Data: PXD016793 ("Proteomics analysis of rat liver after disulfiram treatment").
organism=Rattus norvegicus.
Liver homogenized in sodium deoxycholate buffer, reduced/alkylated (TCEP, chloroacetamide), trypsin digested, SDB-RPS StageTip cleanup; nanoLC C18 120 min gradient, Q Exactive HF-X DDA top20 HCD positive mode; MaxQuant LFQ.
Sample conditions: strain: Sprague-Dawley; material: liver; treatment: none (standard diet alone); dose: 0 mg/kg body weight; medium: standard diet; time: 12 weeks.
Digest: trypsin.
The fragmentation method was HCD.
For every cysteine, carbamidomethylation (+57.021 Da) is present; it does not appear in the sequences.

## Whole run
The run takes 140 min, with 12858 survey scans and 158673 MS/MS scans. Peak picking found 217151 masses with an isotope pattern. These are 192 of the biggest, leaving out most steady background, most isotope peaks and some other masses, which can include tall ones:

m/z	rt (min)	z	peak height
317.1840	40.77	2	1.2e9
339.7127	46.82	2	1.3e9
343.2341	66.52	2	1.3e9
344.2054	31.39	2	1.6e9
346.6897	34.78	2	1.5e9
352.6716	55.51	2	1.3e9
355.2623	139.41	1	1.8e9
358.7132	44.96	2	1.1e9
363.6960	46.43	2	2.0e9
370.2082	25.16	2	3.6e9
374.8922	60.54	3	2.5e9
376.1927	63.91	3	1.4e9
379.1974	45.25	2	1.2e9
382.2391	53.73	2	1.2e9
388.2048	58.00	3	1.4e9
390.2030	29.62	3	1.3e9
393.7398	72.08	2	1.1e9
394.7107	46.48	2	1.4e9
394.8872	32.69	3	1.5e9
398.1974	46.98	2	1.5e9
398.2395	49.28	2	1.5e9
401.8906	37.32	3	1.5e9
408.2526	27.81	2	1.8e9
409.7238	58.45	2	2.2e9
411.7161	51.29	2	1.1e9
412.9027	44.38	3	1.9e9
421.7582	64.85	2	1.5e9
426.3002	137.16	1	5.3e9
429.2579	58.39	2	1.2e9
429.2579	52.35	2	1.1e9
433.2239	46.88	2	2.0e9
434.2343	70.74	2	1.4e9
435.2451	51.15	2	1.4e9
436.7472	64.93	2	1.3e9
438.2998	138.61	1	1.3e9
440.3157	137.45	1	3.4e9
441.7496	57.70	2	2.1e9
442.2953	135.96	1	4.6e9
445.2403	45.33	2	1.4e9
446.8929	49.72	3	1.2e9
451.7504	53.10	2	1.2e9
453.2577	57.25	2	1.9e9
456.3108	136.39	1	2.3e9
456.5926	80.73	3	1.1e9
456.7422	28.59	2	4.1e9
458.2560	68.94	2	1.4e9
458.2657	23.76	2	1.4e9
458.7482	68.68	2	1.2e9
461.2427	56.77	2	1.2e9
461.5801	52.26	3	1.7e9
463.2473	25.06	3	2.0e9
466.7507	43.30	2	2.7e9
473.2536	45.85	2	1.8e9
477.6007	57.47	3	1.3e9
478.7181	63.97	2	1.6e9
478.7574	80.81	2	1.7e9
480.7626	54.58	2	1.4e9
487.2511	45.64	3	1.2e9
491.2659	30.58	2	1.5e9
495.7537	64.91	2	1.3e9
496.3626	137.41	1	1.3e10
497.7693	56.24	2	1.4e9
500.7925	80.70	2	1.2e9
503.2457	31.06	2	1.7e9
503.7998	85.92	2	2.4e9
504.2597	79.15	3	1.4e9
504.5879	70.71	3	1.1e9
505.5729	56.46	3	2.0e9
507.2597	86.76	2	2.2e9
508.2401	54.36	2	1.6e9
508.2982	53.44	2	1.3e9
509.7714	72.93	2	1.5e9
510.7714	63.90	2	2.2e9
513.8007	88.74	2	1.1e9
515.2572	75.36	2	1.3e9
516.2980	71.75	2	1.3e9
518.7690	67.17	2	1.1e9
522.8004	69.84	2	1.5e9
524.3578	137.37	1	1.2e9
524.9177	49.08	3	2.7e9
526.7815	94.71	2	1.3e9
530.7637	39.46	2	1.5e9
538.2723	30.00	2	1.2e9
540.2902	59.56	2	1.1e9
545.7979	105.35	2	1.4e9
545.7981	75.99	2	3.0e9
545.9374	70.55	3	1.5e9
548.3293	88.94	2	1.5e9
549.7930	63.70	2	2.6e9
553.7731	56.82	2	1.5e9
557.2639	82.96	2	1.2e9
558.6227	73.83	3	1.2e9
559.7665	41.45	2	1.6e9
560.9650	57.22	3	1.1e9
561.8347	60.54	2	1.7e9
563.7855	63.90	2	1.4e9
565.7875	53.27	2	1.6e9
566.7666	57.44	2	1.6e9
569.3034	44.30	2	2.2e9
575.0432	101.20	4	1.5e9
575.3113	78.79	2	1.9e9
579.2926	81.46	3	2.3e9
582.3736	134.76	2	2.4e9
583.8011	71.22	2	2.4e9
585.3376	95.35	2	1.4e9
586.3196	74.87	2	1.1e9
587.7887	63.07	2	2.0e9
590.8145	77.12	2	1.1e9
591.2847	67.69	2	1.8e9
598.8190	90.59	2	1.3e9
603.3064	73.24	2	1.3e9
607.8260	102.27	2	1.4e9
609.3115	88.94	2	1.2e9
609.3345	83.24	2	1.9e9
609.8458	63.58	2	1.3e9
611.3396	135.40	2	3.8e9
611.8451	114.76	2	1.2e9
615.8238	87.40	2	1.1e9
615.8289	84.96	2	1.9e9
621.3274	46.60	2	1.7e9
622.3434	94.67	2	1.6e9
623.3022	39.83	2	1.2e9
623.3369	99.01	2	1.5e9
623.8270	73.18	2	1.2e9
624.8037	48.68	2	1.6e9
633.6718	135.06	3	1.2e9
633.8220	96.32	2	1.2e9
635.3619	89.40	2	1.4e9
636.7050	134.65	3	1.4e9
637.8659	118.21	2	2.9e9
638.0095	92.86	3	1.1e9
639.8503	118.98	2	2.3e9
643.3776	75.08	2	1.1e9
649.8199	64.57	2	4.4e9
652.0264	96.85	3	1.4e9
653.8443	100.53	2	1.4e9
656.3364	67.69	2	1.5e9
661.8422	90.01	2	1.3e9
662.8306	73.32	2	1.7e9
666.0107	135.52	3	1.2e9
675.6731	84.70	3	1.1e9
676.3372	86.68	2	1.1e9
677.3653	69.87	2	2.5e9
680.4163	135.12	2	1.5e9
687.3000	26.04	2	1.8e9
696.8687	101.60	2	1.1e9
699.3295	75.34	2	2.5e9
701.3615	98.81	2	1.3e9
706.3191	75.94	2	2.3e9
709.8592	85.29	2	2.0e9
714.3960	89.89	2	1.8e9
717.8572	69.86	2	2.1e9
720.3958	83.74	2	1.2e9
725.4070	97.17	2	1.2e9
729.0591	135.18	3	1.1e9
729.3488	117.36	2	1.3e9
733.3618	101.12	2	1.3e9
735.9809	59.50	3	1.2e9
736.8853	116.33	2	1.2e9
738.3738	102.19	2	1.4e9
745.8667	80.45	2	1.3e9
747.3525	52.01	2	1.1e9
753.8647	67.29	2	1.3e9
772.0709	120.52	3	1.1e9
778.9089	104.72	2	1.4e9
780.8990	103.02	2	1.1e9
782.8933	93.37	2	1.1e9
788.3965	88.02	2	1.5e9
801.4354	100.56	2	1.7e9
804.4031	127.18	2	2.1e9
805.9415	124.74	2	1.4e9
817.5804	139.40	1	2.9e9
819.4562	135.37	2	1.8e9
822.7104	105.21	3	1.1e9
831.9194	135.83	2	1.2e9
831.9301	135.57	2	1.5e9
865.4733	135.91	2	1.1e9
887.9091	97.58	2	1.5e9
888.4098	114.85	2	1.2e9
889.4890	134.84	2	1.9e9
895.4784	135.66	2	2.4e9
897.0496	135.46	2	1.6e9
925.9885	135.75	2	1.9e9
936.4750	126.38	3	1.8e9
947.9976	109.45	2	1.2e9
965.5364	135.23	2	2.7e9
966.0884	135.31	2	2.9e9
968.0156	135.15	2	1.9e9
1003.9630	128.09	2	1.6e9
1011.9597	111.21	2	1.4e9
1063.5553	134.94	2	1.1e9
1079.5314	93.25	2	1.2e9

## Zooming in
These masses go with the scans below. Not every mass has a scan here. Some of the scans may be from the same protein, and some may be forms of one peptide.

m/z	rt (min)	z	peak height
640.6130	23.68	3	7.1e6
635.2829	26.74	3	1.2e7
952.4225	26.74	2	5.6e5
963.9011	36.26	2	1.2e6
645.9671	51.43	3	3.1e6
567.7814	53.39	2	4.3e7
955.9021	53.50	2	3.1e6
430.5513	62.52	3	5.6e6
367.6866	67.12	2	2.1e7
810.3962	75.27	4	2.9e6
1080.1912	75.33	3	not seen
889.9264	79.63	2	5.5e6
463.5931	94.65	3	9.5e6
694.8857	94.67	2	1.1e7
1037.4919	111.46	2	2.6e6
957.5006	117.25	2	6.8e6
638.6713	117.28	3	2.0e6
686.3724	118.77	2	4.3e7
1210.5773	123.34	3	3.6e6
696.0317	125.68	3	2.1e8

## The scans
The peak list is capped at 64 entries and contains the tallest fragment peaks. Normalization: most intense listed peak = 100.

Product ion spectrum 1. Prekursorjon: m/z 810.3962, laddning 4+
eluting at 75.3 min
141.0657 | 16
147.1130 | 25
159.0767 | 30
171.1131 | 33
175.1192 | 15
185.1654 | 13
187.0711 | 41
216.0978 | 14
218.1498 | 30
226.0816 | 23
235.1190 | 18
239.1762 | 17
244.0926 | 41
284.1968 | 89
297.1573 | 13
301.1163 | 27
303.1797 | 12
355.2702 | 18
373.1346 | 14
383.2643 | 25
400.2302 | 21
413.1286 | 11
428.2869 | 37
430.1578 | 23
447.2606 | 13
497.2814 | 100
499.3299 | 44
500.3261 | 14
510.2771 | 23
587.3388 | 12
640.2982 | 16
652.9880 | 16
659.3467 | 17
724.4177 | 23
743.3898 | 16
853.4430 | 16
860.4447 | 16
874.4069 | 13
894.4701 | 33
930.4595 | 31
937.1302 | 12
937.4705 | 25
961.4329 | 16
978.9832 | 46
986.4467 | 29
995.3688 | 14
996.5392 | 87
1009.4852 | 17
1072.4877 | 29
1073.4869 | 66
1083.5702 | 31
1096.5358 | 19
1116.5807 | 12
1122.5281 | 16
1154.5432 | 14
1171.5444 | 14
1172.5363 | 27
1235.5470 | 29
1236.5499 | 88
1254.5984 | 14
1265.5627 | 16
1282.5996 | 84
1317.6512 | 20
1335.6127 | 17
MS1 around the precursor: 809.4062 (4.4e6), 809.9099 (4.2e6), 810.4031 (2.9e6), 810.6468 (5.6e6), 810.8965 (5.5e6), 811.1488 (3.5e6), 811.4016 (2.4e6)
Matched peaks:
y1 +K 147.1130
y2 +A 218.1498
y4 +PI 428.2869
y5 +A 499.3299
y7 +ED 743.3898
y10 +PGV 996.5392
y11 +S 1083.5702
y13 2+ +PH 659.3467
y19 2+ 930.4595
y20 2+ +P 978.9832
y20 3+ 652.9880
y26 3+ 860.4447
y28 3+ +ET 937.1302
b2 +GE 187.0711
b3 +N 301.1163
b4 +E 430.1578
b9 986.4467
b11 +PA 1154.5432
b12 +Q 1282.5996
b19 2+ 961.4329
b4-NH3 413.1286
b12-NH3 1265.5627
a2 159.0767
a12 1254.5984
int(SAG) 216.0978
int(PAQ) 297.1573
int(ENE) 373.1346
y28 3+ iso1 937.4705
Candidate: GENEETLGRPAQPPSAGETPHSPGVEDAPIAK
Certainty: 99%
Probably mixed in: VALVYGQM[Oxidation]NEPPGAR, 2+, precursor 809.41. Ions: b2 171.1131, y1 175.1192, b3 284.1968, y3 303.1797, b4 383.2643, y4 400.2302, y5 497.2814, y10 1072.4877, y11 1235.5470

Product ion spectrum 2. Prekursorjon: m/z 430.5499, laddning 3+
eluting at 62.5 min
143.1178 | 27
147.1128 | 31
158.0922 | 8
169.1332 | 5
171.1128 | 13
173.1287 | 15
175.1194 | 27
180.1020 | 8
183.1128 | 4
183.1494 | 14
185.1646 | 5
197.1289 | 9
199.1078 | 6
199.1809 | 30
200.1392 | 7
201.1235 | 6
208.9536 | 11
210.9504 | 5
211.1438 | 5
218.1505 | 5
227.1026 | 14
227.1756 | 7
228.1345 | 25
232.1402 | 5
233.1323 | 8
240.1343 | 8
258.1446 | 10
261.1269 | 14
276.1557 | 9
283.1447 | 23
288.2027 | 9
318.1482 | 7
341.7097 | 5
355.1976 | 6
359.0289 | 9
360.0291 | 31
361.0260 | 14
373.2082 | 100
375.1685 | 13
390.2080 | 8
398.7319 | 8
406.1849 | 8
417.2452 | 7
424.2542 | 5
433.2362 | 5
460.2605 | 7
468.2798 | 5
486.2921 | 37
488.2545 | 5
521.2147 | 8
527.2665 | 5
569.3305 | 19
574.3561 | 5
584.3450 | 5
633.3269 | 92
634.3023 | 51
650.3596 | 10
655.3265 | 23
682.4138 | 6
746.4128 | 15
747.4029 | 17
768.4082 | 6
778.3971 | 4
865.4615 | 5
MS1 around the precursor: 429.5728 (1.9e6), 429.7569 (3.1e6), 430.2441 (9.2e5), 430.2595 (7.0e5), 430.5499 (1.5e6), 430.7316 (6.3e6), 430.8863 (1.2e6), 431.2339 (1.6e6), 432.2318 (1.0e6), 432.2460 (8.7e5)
Matched peaks:
y1 +R 175.1194
y2 +G 232.1402
y4 +AS 390.2080
y5 +H 527.2665
y7 +GA 655.3265
y8 +I 768.4082
y9 +P 865.4615
y9 2+ 433.2362
y1-NH3 158.0922
a2 283.1447
Candidate: YFNPIGAHASGR
Certainty: 90%

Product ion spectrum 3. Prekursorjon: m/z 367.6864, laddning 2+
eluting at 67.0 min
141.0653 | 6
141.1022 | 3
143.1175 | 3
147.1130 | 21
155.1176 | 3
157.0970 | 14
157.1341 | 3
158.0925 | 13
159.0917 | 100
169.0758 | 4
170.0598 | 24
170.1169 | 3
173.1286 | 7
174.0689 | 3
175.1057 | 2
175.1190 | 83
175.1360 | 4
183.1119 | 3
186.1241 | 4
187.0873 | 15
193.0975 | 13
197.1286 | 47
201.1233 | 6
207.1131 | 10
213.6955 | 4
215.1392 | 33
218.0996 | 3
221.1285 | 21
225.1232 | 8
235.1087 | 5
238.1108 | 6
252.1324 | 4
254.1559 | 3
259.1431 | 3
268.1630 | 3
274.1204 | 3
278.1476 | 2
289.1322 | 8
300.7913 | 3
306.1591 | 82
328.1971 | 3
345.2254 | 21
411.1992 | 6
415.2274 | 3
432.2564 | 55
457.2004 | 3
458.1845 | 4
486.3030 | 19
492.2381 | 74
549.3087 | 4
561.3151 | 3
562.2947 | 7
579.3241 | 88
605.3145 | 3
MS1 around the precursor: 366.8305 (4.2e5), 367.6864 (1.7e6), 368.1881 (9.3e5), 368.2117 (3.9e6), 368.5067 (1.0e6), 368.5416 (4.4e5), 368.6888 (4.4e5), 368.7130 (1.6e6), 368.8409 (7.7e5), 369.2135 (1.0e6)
Matched peaks: none
Candidate: none found

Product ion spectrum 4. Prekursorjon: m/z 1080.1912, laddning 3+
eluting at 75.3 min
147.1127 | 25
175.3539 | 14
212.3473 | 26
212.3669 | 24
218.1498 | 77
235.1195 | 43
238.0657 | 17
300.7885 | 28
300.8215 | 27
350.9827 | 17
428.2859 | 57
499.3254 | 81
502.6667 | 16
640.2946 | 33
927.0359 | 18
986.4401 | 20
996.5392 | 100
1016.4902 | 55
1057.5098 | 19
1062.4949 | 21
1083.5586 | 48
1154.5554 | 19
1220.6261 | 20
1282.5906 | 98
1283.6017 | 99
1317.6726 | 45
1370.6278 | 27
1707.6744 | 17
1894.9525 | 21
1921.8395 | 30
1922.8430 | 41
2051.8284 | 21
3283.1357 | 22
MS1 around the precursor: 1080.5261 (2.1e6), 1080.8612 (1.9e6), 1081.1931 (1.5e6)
Same neutral mass as scan 1, at another charge and at about the same time. The peaks in common include that scan's b11, b12, y1, y2, y4, y5, y10 and y11.
Matched peaks:
y1 +K 147.1127
y2 +A 218.1498
y4 +PI 428.2859
y5 +A 499.3254
y10 996.5392
y11 +S 1083.5586
y12 +H 1220.6261
y13 +P 1317.6726
b9 986.4401
b11 +PA 1154.5554
b12 +Q 1282.5906
b27 2+ 1370.6278
int(PH) 235.1195
b12 iso1 1283.6017
Candidate: GENEETLGRPAQPPSAGETPHSPGVEDAPIAK
Certainty: 90%

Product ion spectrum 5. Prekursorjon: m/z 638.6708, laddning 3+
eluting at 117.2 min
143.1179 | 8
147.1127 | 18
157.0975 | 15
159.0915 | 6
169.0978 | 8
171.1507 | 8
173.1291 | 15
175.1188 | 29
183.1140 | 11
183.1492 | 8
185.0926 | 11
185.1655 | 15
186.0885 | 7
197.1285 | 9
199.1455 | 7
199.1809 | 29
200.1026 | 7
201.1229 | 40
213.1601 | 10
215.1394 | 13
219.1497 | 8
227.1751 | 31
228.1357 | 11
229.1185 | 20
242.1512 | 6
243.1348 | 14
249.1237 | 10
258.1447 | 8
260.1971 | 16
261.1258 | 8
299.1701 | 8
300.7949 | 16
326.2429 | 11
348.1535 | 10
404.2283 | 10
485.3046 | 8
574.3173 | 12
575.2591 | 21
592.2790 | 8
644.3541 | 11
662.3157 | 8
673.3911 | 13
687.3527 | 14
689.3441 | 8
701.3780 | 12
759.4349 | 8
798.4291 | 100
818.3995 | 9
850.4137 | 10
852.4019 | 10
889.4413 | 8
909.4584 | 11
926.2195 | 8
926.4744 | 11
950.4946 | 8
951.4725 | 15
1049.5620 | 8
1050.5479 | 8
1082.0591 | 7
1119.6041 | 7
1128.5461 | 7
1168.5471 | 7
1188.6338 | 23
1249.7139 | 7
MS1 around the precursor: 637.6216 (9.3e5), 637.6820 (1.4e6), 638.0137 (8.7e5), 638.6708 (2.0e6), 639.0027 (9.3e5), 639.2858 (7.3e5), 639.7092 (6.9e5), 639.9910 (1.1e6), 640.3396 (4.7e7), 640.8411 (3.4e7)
Matched peaks:
y1 +R 175.1188
y5 644.3541
y6 +G 701.3780
y7 +P 798.4291
b2 +QL 242.1512
b6 662.3157
b8 +VG 818.3995
b9 +A 889.4413
y8-NH3 909.4584
int(AVG) 228.1357
int(SAV) 258.1447
int(AVQ) 299.1701
Candidate: QLFDSAVGAVQPGPMLQR
Certainty: 98%

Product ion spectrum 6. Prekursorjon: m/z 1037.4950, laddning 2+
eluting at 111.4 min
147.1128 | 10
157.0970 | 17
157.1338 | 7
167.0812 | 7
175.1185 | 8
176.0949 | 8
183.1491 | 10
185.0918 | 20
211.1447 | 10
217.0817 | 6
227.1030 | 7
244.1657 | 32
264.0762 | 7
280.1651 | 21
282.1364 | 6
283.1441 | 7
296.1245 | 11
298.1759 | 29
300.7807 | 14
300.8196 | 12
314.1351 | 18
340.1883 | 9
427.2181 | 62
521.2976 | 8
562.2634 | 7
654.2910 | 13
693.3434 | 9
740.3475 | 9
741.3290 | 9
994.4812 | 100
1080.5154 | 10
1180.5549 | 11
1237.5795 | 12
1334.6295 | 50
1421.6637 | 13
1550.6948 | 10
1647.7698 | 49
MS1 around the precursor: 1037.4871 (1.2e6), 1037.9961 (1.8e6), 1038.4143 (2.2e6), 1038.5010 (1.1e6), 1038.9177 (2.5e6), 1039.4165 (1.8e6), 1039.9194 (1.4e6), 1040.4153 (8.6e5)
Matched peaks:
y1 +K 147.1128
y5 521.2976
y7 +GD 693.3434
y10 +PGF 994.4812
y11 +W 1180.5549
y12 +G 1237.5795
y13 +P 1334.6295
y14 +S 1421.6637
y15 +E 1550.6948
y16 +P 1647.7698
b2 +SP 185.0918
b3 +L 298.1759
b4 +E 427.2181
b7 +PES 740.3475
b10 +PGW 1080.5154
b2-H2O 167.0812
b3-H2O 280.1651
a2 157.0970
int(PL-CO) 183.1491
int(PL) 211.1447
int(ES) 217.0817
int(EP) 227.1030
int(PES-H2O) 296.1245
int(PES) 314.1351
int(PLE) 340.1883
int(PESPGW) 654.2910
Candidate: SPLEPESPGWPGFGDTTTAK
Certainty: 99%

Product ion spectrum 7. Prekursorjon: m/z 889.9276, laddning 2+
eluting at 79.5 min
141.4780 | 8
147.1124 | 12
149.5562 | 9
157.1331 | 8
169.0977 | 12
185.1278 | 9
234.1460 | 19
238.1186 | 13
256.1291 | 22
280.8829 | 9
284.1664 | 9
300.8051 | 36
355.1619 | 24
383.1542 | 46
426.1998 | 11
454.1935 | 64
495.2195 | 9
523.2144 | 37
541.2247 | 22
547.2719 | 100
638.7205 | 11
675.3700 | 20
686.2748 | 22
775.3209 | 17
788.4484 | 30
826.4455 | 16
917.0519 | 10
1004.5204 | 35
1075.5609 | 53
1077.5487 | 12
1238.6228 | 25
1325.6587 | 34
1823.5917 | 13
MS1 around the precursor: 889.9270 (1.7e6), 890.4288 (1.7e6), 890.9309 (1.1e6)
Matched peaks:
y1 +K 147.1124
y2 +S 234.1460
y5 +PSE 547.2719
y6 +K 675.3700
y7 +L 788.4484
y9 +SE 1004.5204
y10 +A 1075.5609
y11 +Y 1238.6228
y12 +S 1325.6587
b4 383.1542
b5 +A 454.1935
b6 +S 541.2247
b8 +YA 775.3209
b6-H2O 523.2144
b7-H2O 686.2748
a4 355.1619
a5 426.1998
int(PA) 169.0977
int(SPA-H2O) 238.1186
int(SPA) 256.1291
Candidate: [Gln->pyro-Glu]-QSSPASYASELKPSESK
Certainty: 99%

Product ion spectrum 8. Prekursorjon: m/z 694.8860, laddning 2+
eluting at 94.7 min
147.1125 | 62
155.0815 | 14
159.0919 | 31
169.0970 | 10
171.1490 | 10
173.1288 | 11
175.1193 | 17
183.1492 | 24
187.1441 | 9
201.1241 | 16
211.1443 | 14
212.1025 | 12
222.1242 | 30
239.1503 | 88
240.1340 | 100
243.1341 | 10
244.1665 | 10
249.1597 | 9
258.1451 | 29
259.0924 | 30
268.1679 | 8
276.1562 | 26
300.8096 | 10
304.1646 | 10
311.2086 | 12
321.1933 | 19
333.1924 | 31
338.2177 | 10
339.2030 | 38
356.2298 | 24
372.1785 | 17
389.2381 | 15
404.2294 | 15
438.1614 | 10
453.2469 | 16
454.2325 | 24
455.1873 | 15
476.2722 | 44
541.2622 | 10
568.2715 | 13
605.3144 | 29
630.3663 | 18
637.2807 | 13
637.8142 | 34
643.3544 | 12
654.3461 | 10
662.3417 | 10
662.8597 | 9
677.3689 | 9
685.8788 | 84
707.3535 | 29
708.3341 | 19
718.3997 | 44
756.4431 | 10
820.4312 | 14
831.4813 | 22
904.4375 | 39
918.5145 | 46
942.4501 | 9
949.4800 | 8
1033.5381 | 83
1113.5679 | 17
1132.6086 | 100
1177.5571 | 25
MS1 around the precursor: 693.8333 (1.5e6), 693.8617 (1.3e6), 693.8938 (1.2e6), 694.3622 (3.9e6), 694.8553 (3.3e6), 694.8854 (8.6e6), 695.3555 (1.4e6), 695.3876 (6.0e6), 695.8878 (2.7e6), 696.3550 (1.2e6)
Matched peaks:
y1 +K 147.1125
y2 +E 276.1562
y3 +L 389.2381
y4 +S 476.2722
y5 +E 605.3144
y6 +L 718.3997
y7 +L 831.4813
y8 +S 918.5145
y9 +D 1033.5381
y10 +V 1132.6086
b3 +QKV 356.2298
y2-H2O 258.1451
b2-H2O 239.1503
b2-NH3 240.1340
b3-H2O 338.2177
b3-NH3 339.2030
b4-H2O 453.2469
b4-NH3 454.2325
b5-NH3 541.2622
b6-NH3 654.3461
p-H2O 2+ 685.8788
int(SL-CO) 173.1288
int(SL) 201.1241
int(LE) 243.1341
Candidate: QKVDSLLESLEK
Certainty: 99%
Probably mixed in: LPGGNEIGM[Oxidation]VAWK, 2+, precursor 694.35. Ions: b2 211.1443, b3 268.1679, y2 333.1924, y3 404.2294, b6 568.2715, y6 707.3535, y8 949.4800

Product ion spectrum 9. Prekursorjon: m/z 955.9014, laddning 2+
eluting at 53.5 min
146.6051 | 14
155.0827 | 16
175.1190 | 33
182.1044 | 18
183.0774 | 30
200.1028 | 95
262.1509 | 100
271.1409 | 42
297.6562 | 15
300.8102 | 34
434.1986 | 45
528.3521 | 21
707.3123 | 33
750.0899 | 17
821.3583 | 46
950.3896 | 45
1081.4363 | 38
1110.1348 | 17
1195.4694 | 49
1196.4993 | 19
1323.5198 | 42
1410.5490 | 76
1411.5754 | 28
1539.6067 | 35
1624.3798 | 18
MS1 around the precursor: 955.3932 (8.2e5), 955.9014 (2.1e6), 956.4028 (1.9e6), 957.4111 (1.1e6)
Matched peaks:
y1 +R 175.1190
y2 +S 262.1509
y4 +GD 434.1986
y6 +CL 707.3123
y7 +N 821.3583
y8 +E 950.3896
y9 +M 1081.4363
y10 +N 1195.4694
y11 +Q 1323.5198
y12 +S 1410.5490
y13 +E 1539.6067
b2 +AQ 200.1028
b3 +A 271.1409
b2-NH3 183.0774
Candidate: AQATESQNMENCLGDSR
Certainty: 99%

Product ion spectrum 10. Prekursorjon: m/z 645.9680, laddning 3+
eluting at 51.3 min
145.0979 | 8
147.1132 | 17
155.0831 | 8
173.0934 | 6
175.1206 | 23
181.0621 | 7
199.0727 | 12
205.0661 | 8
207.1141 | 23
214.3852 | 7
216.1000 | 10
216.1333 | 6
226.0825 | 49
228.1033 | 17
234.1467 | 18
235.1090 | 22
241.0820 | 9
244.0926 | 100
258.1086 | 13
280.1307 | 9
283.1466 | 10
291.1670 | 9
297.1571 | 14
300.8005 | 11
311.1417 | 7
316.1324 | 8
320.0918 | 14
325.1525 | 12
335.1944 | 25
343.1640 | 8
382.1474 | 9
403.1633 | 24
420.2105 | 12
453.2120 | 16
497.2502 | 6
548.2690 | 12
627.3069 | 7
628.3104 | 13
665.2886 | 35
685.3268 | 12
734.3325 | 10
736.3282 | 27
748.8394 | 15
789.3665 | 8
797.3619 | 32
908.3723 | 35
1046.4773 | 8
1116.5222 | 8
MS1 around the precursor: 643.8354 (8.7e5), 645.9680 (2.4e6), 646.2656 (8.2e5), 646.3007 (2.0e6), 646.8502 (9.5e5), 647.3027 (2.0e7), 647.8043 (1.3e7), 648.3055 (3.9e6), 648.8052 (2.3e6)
Matched peaks:
y1 +K 147.1132
y2 +S 234.1467
y3 +G 291.1670
y4 +E 420.2105
y5 +Q 548.2690
y6 +H 685.3268
y10 1116.5222
y14 2+ 748.8394
y15 2+ +P 797.3619
b2 +EN 244.0926
b3 +V 343.1640
y2-H2O 216.1333
b2-H2O 226.0825
b3-H2O 325.1525
a2 216.1000
int(PG) 155.0831
int(QE) 258.1086
Candidate: ENVPPGPEACSIHQEGSK
Certainty: 99%

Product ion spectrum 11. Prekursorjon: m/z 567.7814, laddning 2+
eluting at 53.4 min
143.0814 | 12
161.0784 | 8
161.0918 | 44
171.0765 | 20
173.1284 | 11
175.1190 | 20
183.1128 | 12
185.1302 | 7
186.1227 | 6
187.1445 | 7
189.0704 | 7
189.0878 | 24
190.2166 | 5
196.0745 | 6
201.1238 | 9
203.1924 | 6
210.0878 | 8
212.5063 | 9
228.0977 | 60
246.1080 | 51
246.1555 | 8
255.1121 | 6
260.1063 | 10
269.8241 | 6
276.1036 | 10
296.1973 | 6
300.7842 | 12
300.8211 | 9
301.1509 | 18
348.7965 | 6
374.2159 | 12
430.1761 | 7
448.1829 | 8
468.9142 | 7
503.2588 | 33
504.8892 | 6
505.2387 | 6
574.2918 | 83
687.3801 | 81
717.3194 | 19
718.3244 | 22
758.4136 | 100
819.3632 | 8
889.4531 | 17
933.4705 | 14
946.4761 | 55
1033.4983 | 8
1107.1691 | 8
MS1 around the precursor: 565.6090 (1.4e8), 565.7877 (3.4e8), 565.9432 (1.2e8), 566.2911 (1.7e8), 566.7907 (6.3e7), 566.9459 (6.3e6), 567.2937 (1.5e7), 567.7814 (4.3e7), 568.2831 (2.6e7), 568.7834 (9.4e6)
Matched peaks:
y1 +R 175.1190
y2 +A 246.1555
y3 +Q 374.2159
y4 +E 503.2588
y5 +A 574.2918
y6 +L 687.3801
y7 +A 758.4136
y8 +M 889.4531
y9 +G 946.4761
y10 +S 1033.4983
b2 +TS 189.0878
b3 +G 246.1080
b5 +MA 448.1829
b2-H2O 171.0765
b3-H2O 228.0977
b5-H2O 430.1761
a2 161.0918
int(AL) 185.1302
int(GM) 189.0704
int(GMA) 260.1063
Candidate: TSGMALAEQAR
Certainty: 99%

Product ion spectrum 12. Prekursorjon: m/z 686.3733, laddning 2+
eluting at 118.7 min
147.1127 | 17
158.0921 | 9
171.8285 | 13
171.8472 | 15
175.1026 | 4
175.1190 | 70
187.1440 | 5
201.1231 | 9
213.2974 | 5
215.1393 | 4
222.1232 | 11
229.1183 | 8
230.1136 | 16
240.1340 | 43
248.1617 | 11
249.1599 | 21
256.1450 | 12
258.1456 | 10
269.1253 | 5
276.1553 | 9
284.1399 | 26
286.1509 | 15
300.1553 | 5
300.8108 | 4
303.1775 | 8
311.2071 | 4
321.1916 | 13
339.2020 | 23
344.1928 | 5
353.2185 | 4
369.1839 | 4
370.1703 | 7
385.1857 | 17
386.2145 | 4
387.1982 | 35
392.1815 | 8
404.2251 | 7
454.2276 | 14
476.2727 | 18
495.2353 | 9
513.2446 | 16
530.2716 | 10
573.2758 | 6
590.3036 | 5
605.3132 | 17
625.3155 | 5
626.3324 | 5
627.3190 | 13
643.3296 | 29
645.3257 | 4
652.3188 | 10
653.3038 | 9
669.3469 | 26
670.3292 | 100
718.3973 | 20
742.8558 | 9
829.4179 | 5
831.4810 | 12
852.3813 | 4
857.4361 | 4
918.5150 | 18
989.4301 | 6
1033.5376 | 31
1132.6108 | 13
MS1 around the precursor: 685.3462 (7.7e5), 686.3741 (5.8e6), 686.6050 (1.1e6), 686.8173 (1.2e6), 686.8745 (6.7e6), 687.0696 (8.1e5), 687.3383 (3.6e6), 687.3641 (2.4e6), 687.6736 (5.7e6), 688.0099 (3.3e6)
Compared with scan 8, this peptide measures about 17.03 Da lighter. The peaks in common include that scan's y2, y4, y5, y6, y7, y8, y9 and y10. Moved by the same mass: scan 8's b3 to 339.2020.
Matched peaks:
y1 +K 147.1127
y2 +E 276.1553
y4 +SL 476.2727
y5 +E 605.3132
y6 +L 718.3973
y7 +L 831.4810
y8 +S 918.5150
y9 +D 1033.5376
y10 +V 1132.6108
b2 +[Gln->pyro-Glu]-QK 240.1340
b3 +V 339.2020
b4 +D 454.2276
y2-H2O 258.1456
b2-H2O 222.1232
b3-H2O 321.1916
a3 311.2071
Candidate: [Gln->pyro-Glu]-QKVDSLLESLEK
Certainty: 99%

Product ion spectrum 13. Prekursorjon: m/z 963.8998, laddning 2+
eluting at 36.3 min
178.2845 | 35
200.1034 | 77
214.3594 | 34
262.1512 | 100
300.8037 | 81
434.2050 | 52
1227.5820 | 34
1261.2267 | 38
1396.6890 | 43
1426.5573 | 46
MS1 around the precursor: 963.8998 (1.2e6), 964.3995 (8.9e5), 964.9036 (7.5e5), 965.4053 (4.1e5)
Against scan 9, this peptide measures about 16.00 Da heavier. Shared peaks include that scan's b2, y2 and y4. Shifted by that mass: that scan's y12 to 1426.5573.
Matched peaks:
y2 +SR 262.1512
y4 +GD 434.2050
y12 1426.5573
b2 +AQ 200.1034
Candidate: AQATESQNM[Oxidation]ENCLGDSR
Certainty: 90%

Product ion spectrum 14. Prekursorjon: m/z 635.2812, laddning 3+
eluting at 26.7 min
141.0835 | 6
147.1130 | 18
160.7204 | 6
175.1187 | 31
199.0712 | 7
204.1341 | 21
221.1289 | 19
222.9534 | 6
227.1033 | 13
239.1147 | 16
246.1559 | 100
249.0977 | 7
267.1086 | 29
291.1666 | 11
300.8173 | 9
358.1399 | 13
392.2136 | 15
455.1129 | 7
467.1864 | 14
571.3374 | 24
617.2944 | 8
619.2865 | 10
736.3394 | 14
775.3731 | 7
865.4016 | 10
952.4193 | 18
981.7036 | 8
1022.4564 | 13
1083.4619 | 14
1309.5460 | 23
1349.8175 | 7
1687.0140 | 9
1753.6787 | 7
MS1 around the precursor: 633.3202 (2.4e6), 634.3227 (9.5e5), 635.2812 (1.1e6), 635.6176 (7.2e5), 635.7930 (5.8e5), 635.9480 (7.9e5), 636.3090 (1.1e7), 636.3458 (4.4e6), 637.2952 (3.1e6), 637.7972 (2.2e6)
Matched peaks:
y1 +K 147.1130
y2 +G 204.1341
y3 +S 291.1666
y4 +T 392.2136
y7 +NTE 736.3394
y10 +MSE 1083.4619
y12 +PE 1309.5460
b2 +HE 267.1086
b4 +AE 467.1864
b8 952.4193
b2-H2O 249.0977
a2 239.1147
int(PE) 227.1033
int(PEM) 358.1399
Candidate: HEAEKPEMSENTETSGK
Certainty: 99%

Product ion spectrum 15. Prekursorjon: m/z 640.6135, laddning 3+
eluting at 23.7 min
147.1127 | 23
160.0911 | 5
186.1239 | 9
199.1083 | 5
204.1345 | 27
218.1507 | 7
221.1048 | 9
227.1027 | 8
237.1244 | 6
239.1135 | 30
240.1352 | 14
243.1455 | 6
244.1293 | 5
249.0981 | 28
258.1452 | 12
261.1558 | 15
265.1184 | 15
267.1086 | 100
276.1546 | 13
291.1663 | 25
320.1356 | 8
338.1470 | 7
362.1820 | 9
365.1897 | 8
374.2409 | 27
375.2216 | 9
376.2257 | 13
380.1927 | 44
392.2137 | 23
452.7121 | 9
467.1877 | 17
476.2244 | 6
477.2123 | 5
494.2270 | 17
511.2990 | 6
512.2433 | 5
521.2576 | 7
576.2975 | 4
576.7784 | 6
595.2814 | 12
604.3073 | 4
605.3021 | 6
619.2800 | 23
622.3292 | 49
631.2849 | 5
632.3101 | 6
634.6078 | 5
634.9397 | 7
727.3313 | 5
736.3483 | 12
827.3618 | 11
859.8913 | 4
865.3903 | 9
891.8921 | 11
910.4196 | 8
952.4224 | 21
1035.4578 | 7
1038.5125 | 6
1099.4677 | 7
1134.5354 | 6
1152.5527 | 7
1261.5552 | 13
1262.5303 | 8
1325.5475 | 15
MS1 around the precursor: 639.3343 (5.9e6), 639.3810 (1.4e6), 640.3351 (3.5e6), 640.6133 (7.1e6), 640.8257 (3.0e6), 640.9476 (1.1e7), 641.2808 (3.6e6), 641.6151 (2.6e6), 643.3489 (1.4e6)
Compared with scan 14, this peptide measures about 16.00 Da heavier. Recurring here: that scan's b2, b4, y1, y2, y3, y4 and y7. Shifted by that mass: that scan's y10 to 1099.4677, y12 to 1325.5475.
Matched peaks:
y1 +K 147.1127
y2 +G 204.1345
y3 +S 291.1663
y4 +T 392.2137
y5 +E 521.2576
y7 +NT 736.3483
y8 +E 865.3903
y9 +S 952.4224
y10 +M[Oxidation] 1099.4677
y12 +PE 1325.5475
y13 2+ +K 727.3313
y15 2+ +AE 827.3618
y16 2+ +E 891.8921
b2 +HE 267.1086
b3 +A 338.1470
b4 +E 467.1877
b5 +K 595.2814
y2-H2O 186.1239
y10-CH4SO 1035.4578
y12-CH4SO 1261.5552
y16-CH4SO 2+ 859.8913
b2-H2O 249.0981
b3-H2O 320.1356
a2 239.1135
p-CH4SO 3+ 619.2800
p-H2O 3+ 634.6078
p-NH3 3+ 634.9397
int(PE-CO) 199.1083
int(PE) 227.1027
int(EK-H2O) 240.1352
int(EK) 258.1452
Candidate: HEAEKPEM[Oxidation]SENTETSGK
Certainty: 99%

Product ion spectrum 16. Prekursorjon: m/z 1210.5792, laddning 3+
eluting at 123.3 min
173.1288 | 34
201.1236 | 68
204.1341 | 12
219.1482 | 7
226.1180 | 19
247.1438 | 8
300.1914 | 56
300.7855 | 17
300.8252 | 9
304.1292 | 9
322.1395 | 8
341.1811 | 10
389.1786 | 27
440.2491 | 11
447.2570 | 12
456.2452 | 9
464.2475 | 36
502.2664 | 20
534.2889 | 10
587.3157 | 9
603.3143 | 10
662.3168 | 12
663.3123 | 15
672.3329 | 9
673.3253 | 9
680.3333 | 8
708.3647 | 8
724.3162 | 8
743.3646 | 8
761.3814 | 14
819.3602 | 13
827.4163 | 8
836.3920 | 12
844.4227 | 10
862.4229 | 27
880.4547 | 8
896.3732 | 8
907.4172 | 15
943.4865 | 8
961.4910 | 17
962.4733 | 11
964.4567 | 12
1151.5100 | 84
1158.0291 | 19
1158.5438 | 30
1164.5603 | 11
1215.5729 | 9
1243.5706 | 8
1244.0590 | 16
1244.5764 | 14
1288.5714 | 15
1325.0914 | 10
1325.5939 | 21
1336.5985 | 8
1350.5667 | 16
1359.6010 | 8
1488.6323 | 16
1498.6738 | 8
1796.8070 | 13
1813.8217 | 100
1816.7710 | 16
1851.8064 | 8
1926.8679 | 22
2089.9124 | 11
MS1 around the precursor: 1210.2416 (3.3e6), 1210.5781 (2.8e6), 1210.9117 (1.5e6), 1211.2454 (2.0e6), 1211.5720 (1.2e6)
Matched peaks:
y2 +GK 204.1341
y4 +PY 464.2475
y11 1151.5100
y12 +H 1288.5714
y13 +A 1359.6010
y14 +E 1488.6323
y17 +PLD 1813.8217
y17 2+ 907.4172
y18 +L 1926.8679
y21 2+ +PQY 1158.0291
y23 2+ +GN 1243.5706
y24 2+ +Y 1325.0914
b2 +SL 201.1236
b3 +V 300.1914
b4 +F 447.2570
b5 +S 534.2889
b7 +SS 708.3647
b9 +AT 880.4547
y6-NH3 662.3168
y17-NH3 1796.8070
b6-H2O 603.3143
b8-H2O 761.3814
b9-H2O 862.4229
b10-H2O 961.4910
a2 173.1288
int(VF-CO) 219.1482
int(PQ) 226.1180
int(VF) 247.1438
int(FSS-H2O) 304.1292
int(FSS) 322.1395
int(PQY) 389.1786
int(PQYL) 502.2664
int(PLDEAH) 663.3123
y24 2+ iso1 1325.5939
Candidate: SLVFSSSATVYGNPQYLPLDEAHPTGGCTNPYGK at M+2
Certainty: 85%
Could also be: SLVFSSSATVYGN[Deamidated]PQYLPLDEAHPTGGCTNPYGK at M+1 (confidence 10%)
The extra dalton could be deamidation or an isotope peak.

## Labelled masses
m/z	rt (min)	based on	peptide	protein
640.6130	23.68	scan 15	HEAEKPEM[Oxidation]SENTETSGK	Lima1
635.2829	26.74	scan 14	HEAEKPEMSENTETSGK	Lima1
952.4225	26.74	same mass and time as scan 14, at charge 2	HEAEKPEMSENTETSGK	Lima1
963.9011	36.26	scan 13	AQATESQNM[Oxidation]ENCLGDSR	Lima1
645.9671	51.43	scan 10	ENVPPGPEACSIHQEGSK	Lima1
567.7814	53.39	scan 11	TSGMALAEQAR	Glyctk
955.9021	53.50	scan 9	AQATESQNMENCLGDSR	Lima1
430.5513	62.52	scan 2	YFNPIGAHASGR	Gale
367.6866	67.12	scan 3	no label	-
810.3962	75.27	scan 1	GENEETLGRPAQPPSAGETPHSPGVEDAPIAK	Lima1
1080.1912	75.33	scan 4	GENEETLGRPAQPPSAGETPHSPGVEDAPIAK	Lima1
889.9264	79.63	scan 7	[Gln->pyro-Glu]-QSSPASYASELKPSESK	Lima1
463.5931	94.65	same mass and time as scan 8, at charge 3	QKVDSLLESLEK	Hnrnpc
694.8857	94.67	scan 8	QKVDSLLESLEK	Hnrnpc
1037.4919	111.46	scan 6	SPLEPESPGWPGFGDTTTAK	Lima1
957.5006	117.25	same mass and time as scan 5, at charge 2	QLFDSAVGAVQPGPMLQR	Glyctk
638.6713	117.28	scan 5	QLFDSAVGAVQPGPMLQR	Glyctk
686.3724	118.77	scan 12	[Gln->pyro-Glu]-QKVDSLLESLEK	Hnrnpc
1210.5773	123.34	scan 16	SLVFSSSATVYGNPQYLPLDEAHPTGGCTNPYGK at M+2	Gale
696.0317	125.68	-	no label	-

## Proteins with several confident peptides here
- Scans 1, 4, 6, 7, 9, 10, 13, 14 and 15: 6 peptides of LIM domain and actin-binding protein 1 (Lima1, F1LR10). These scans cover residues 153-186, 281-297, 305-322, 467-498 and 697-716 of its 755 residues.
- Scans 2 and 16: 2 peptides of UDP-glucose 4-epimerase (Gale, A0ABK0L7I7). These scans cover residues 159-192 and 218-229 of its 381 residues.
- Scans 5 and 11: 2 peptides of Glycerate kinase (Glyctk, Q0VGK3). These scans cover residues 29-57 of its 523 residues.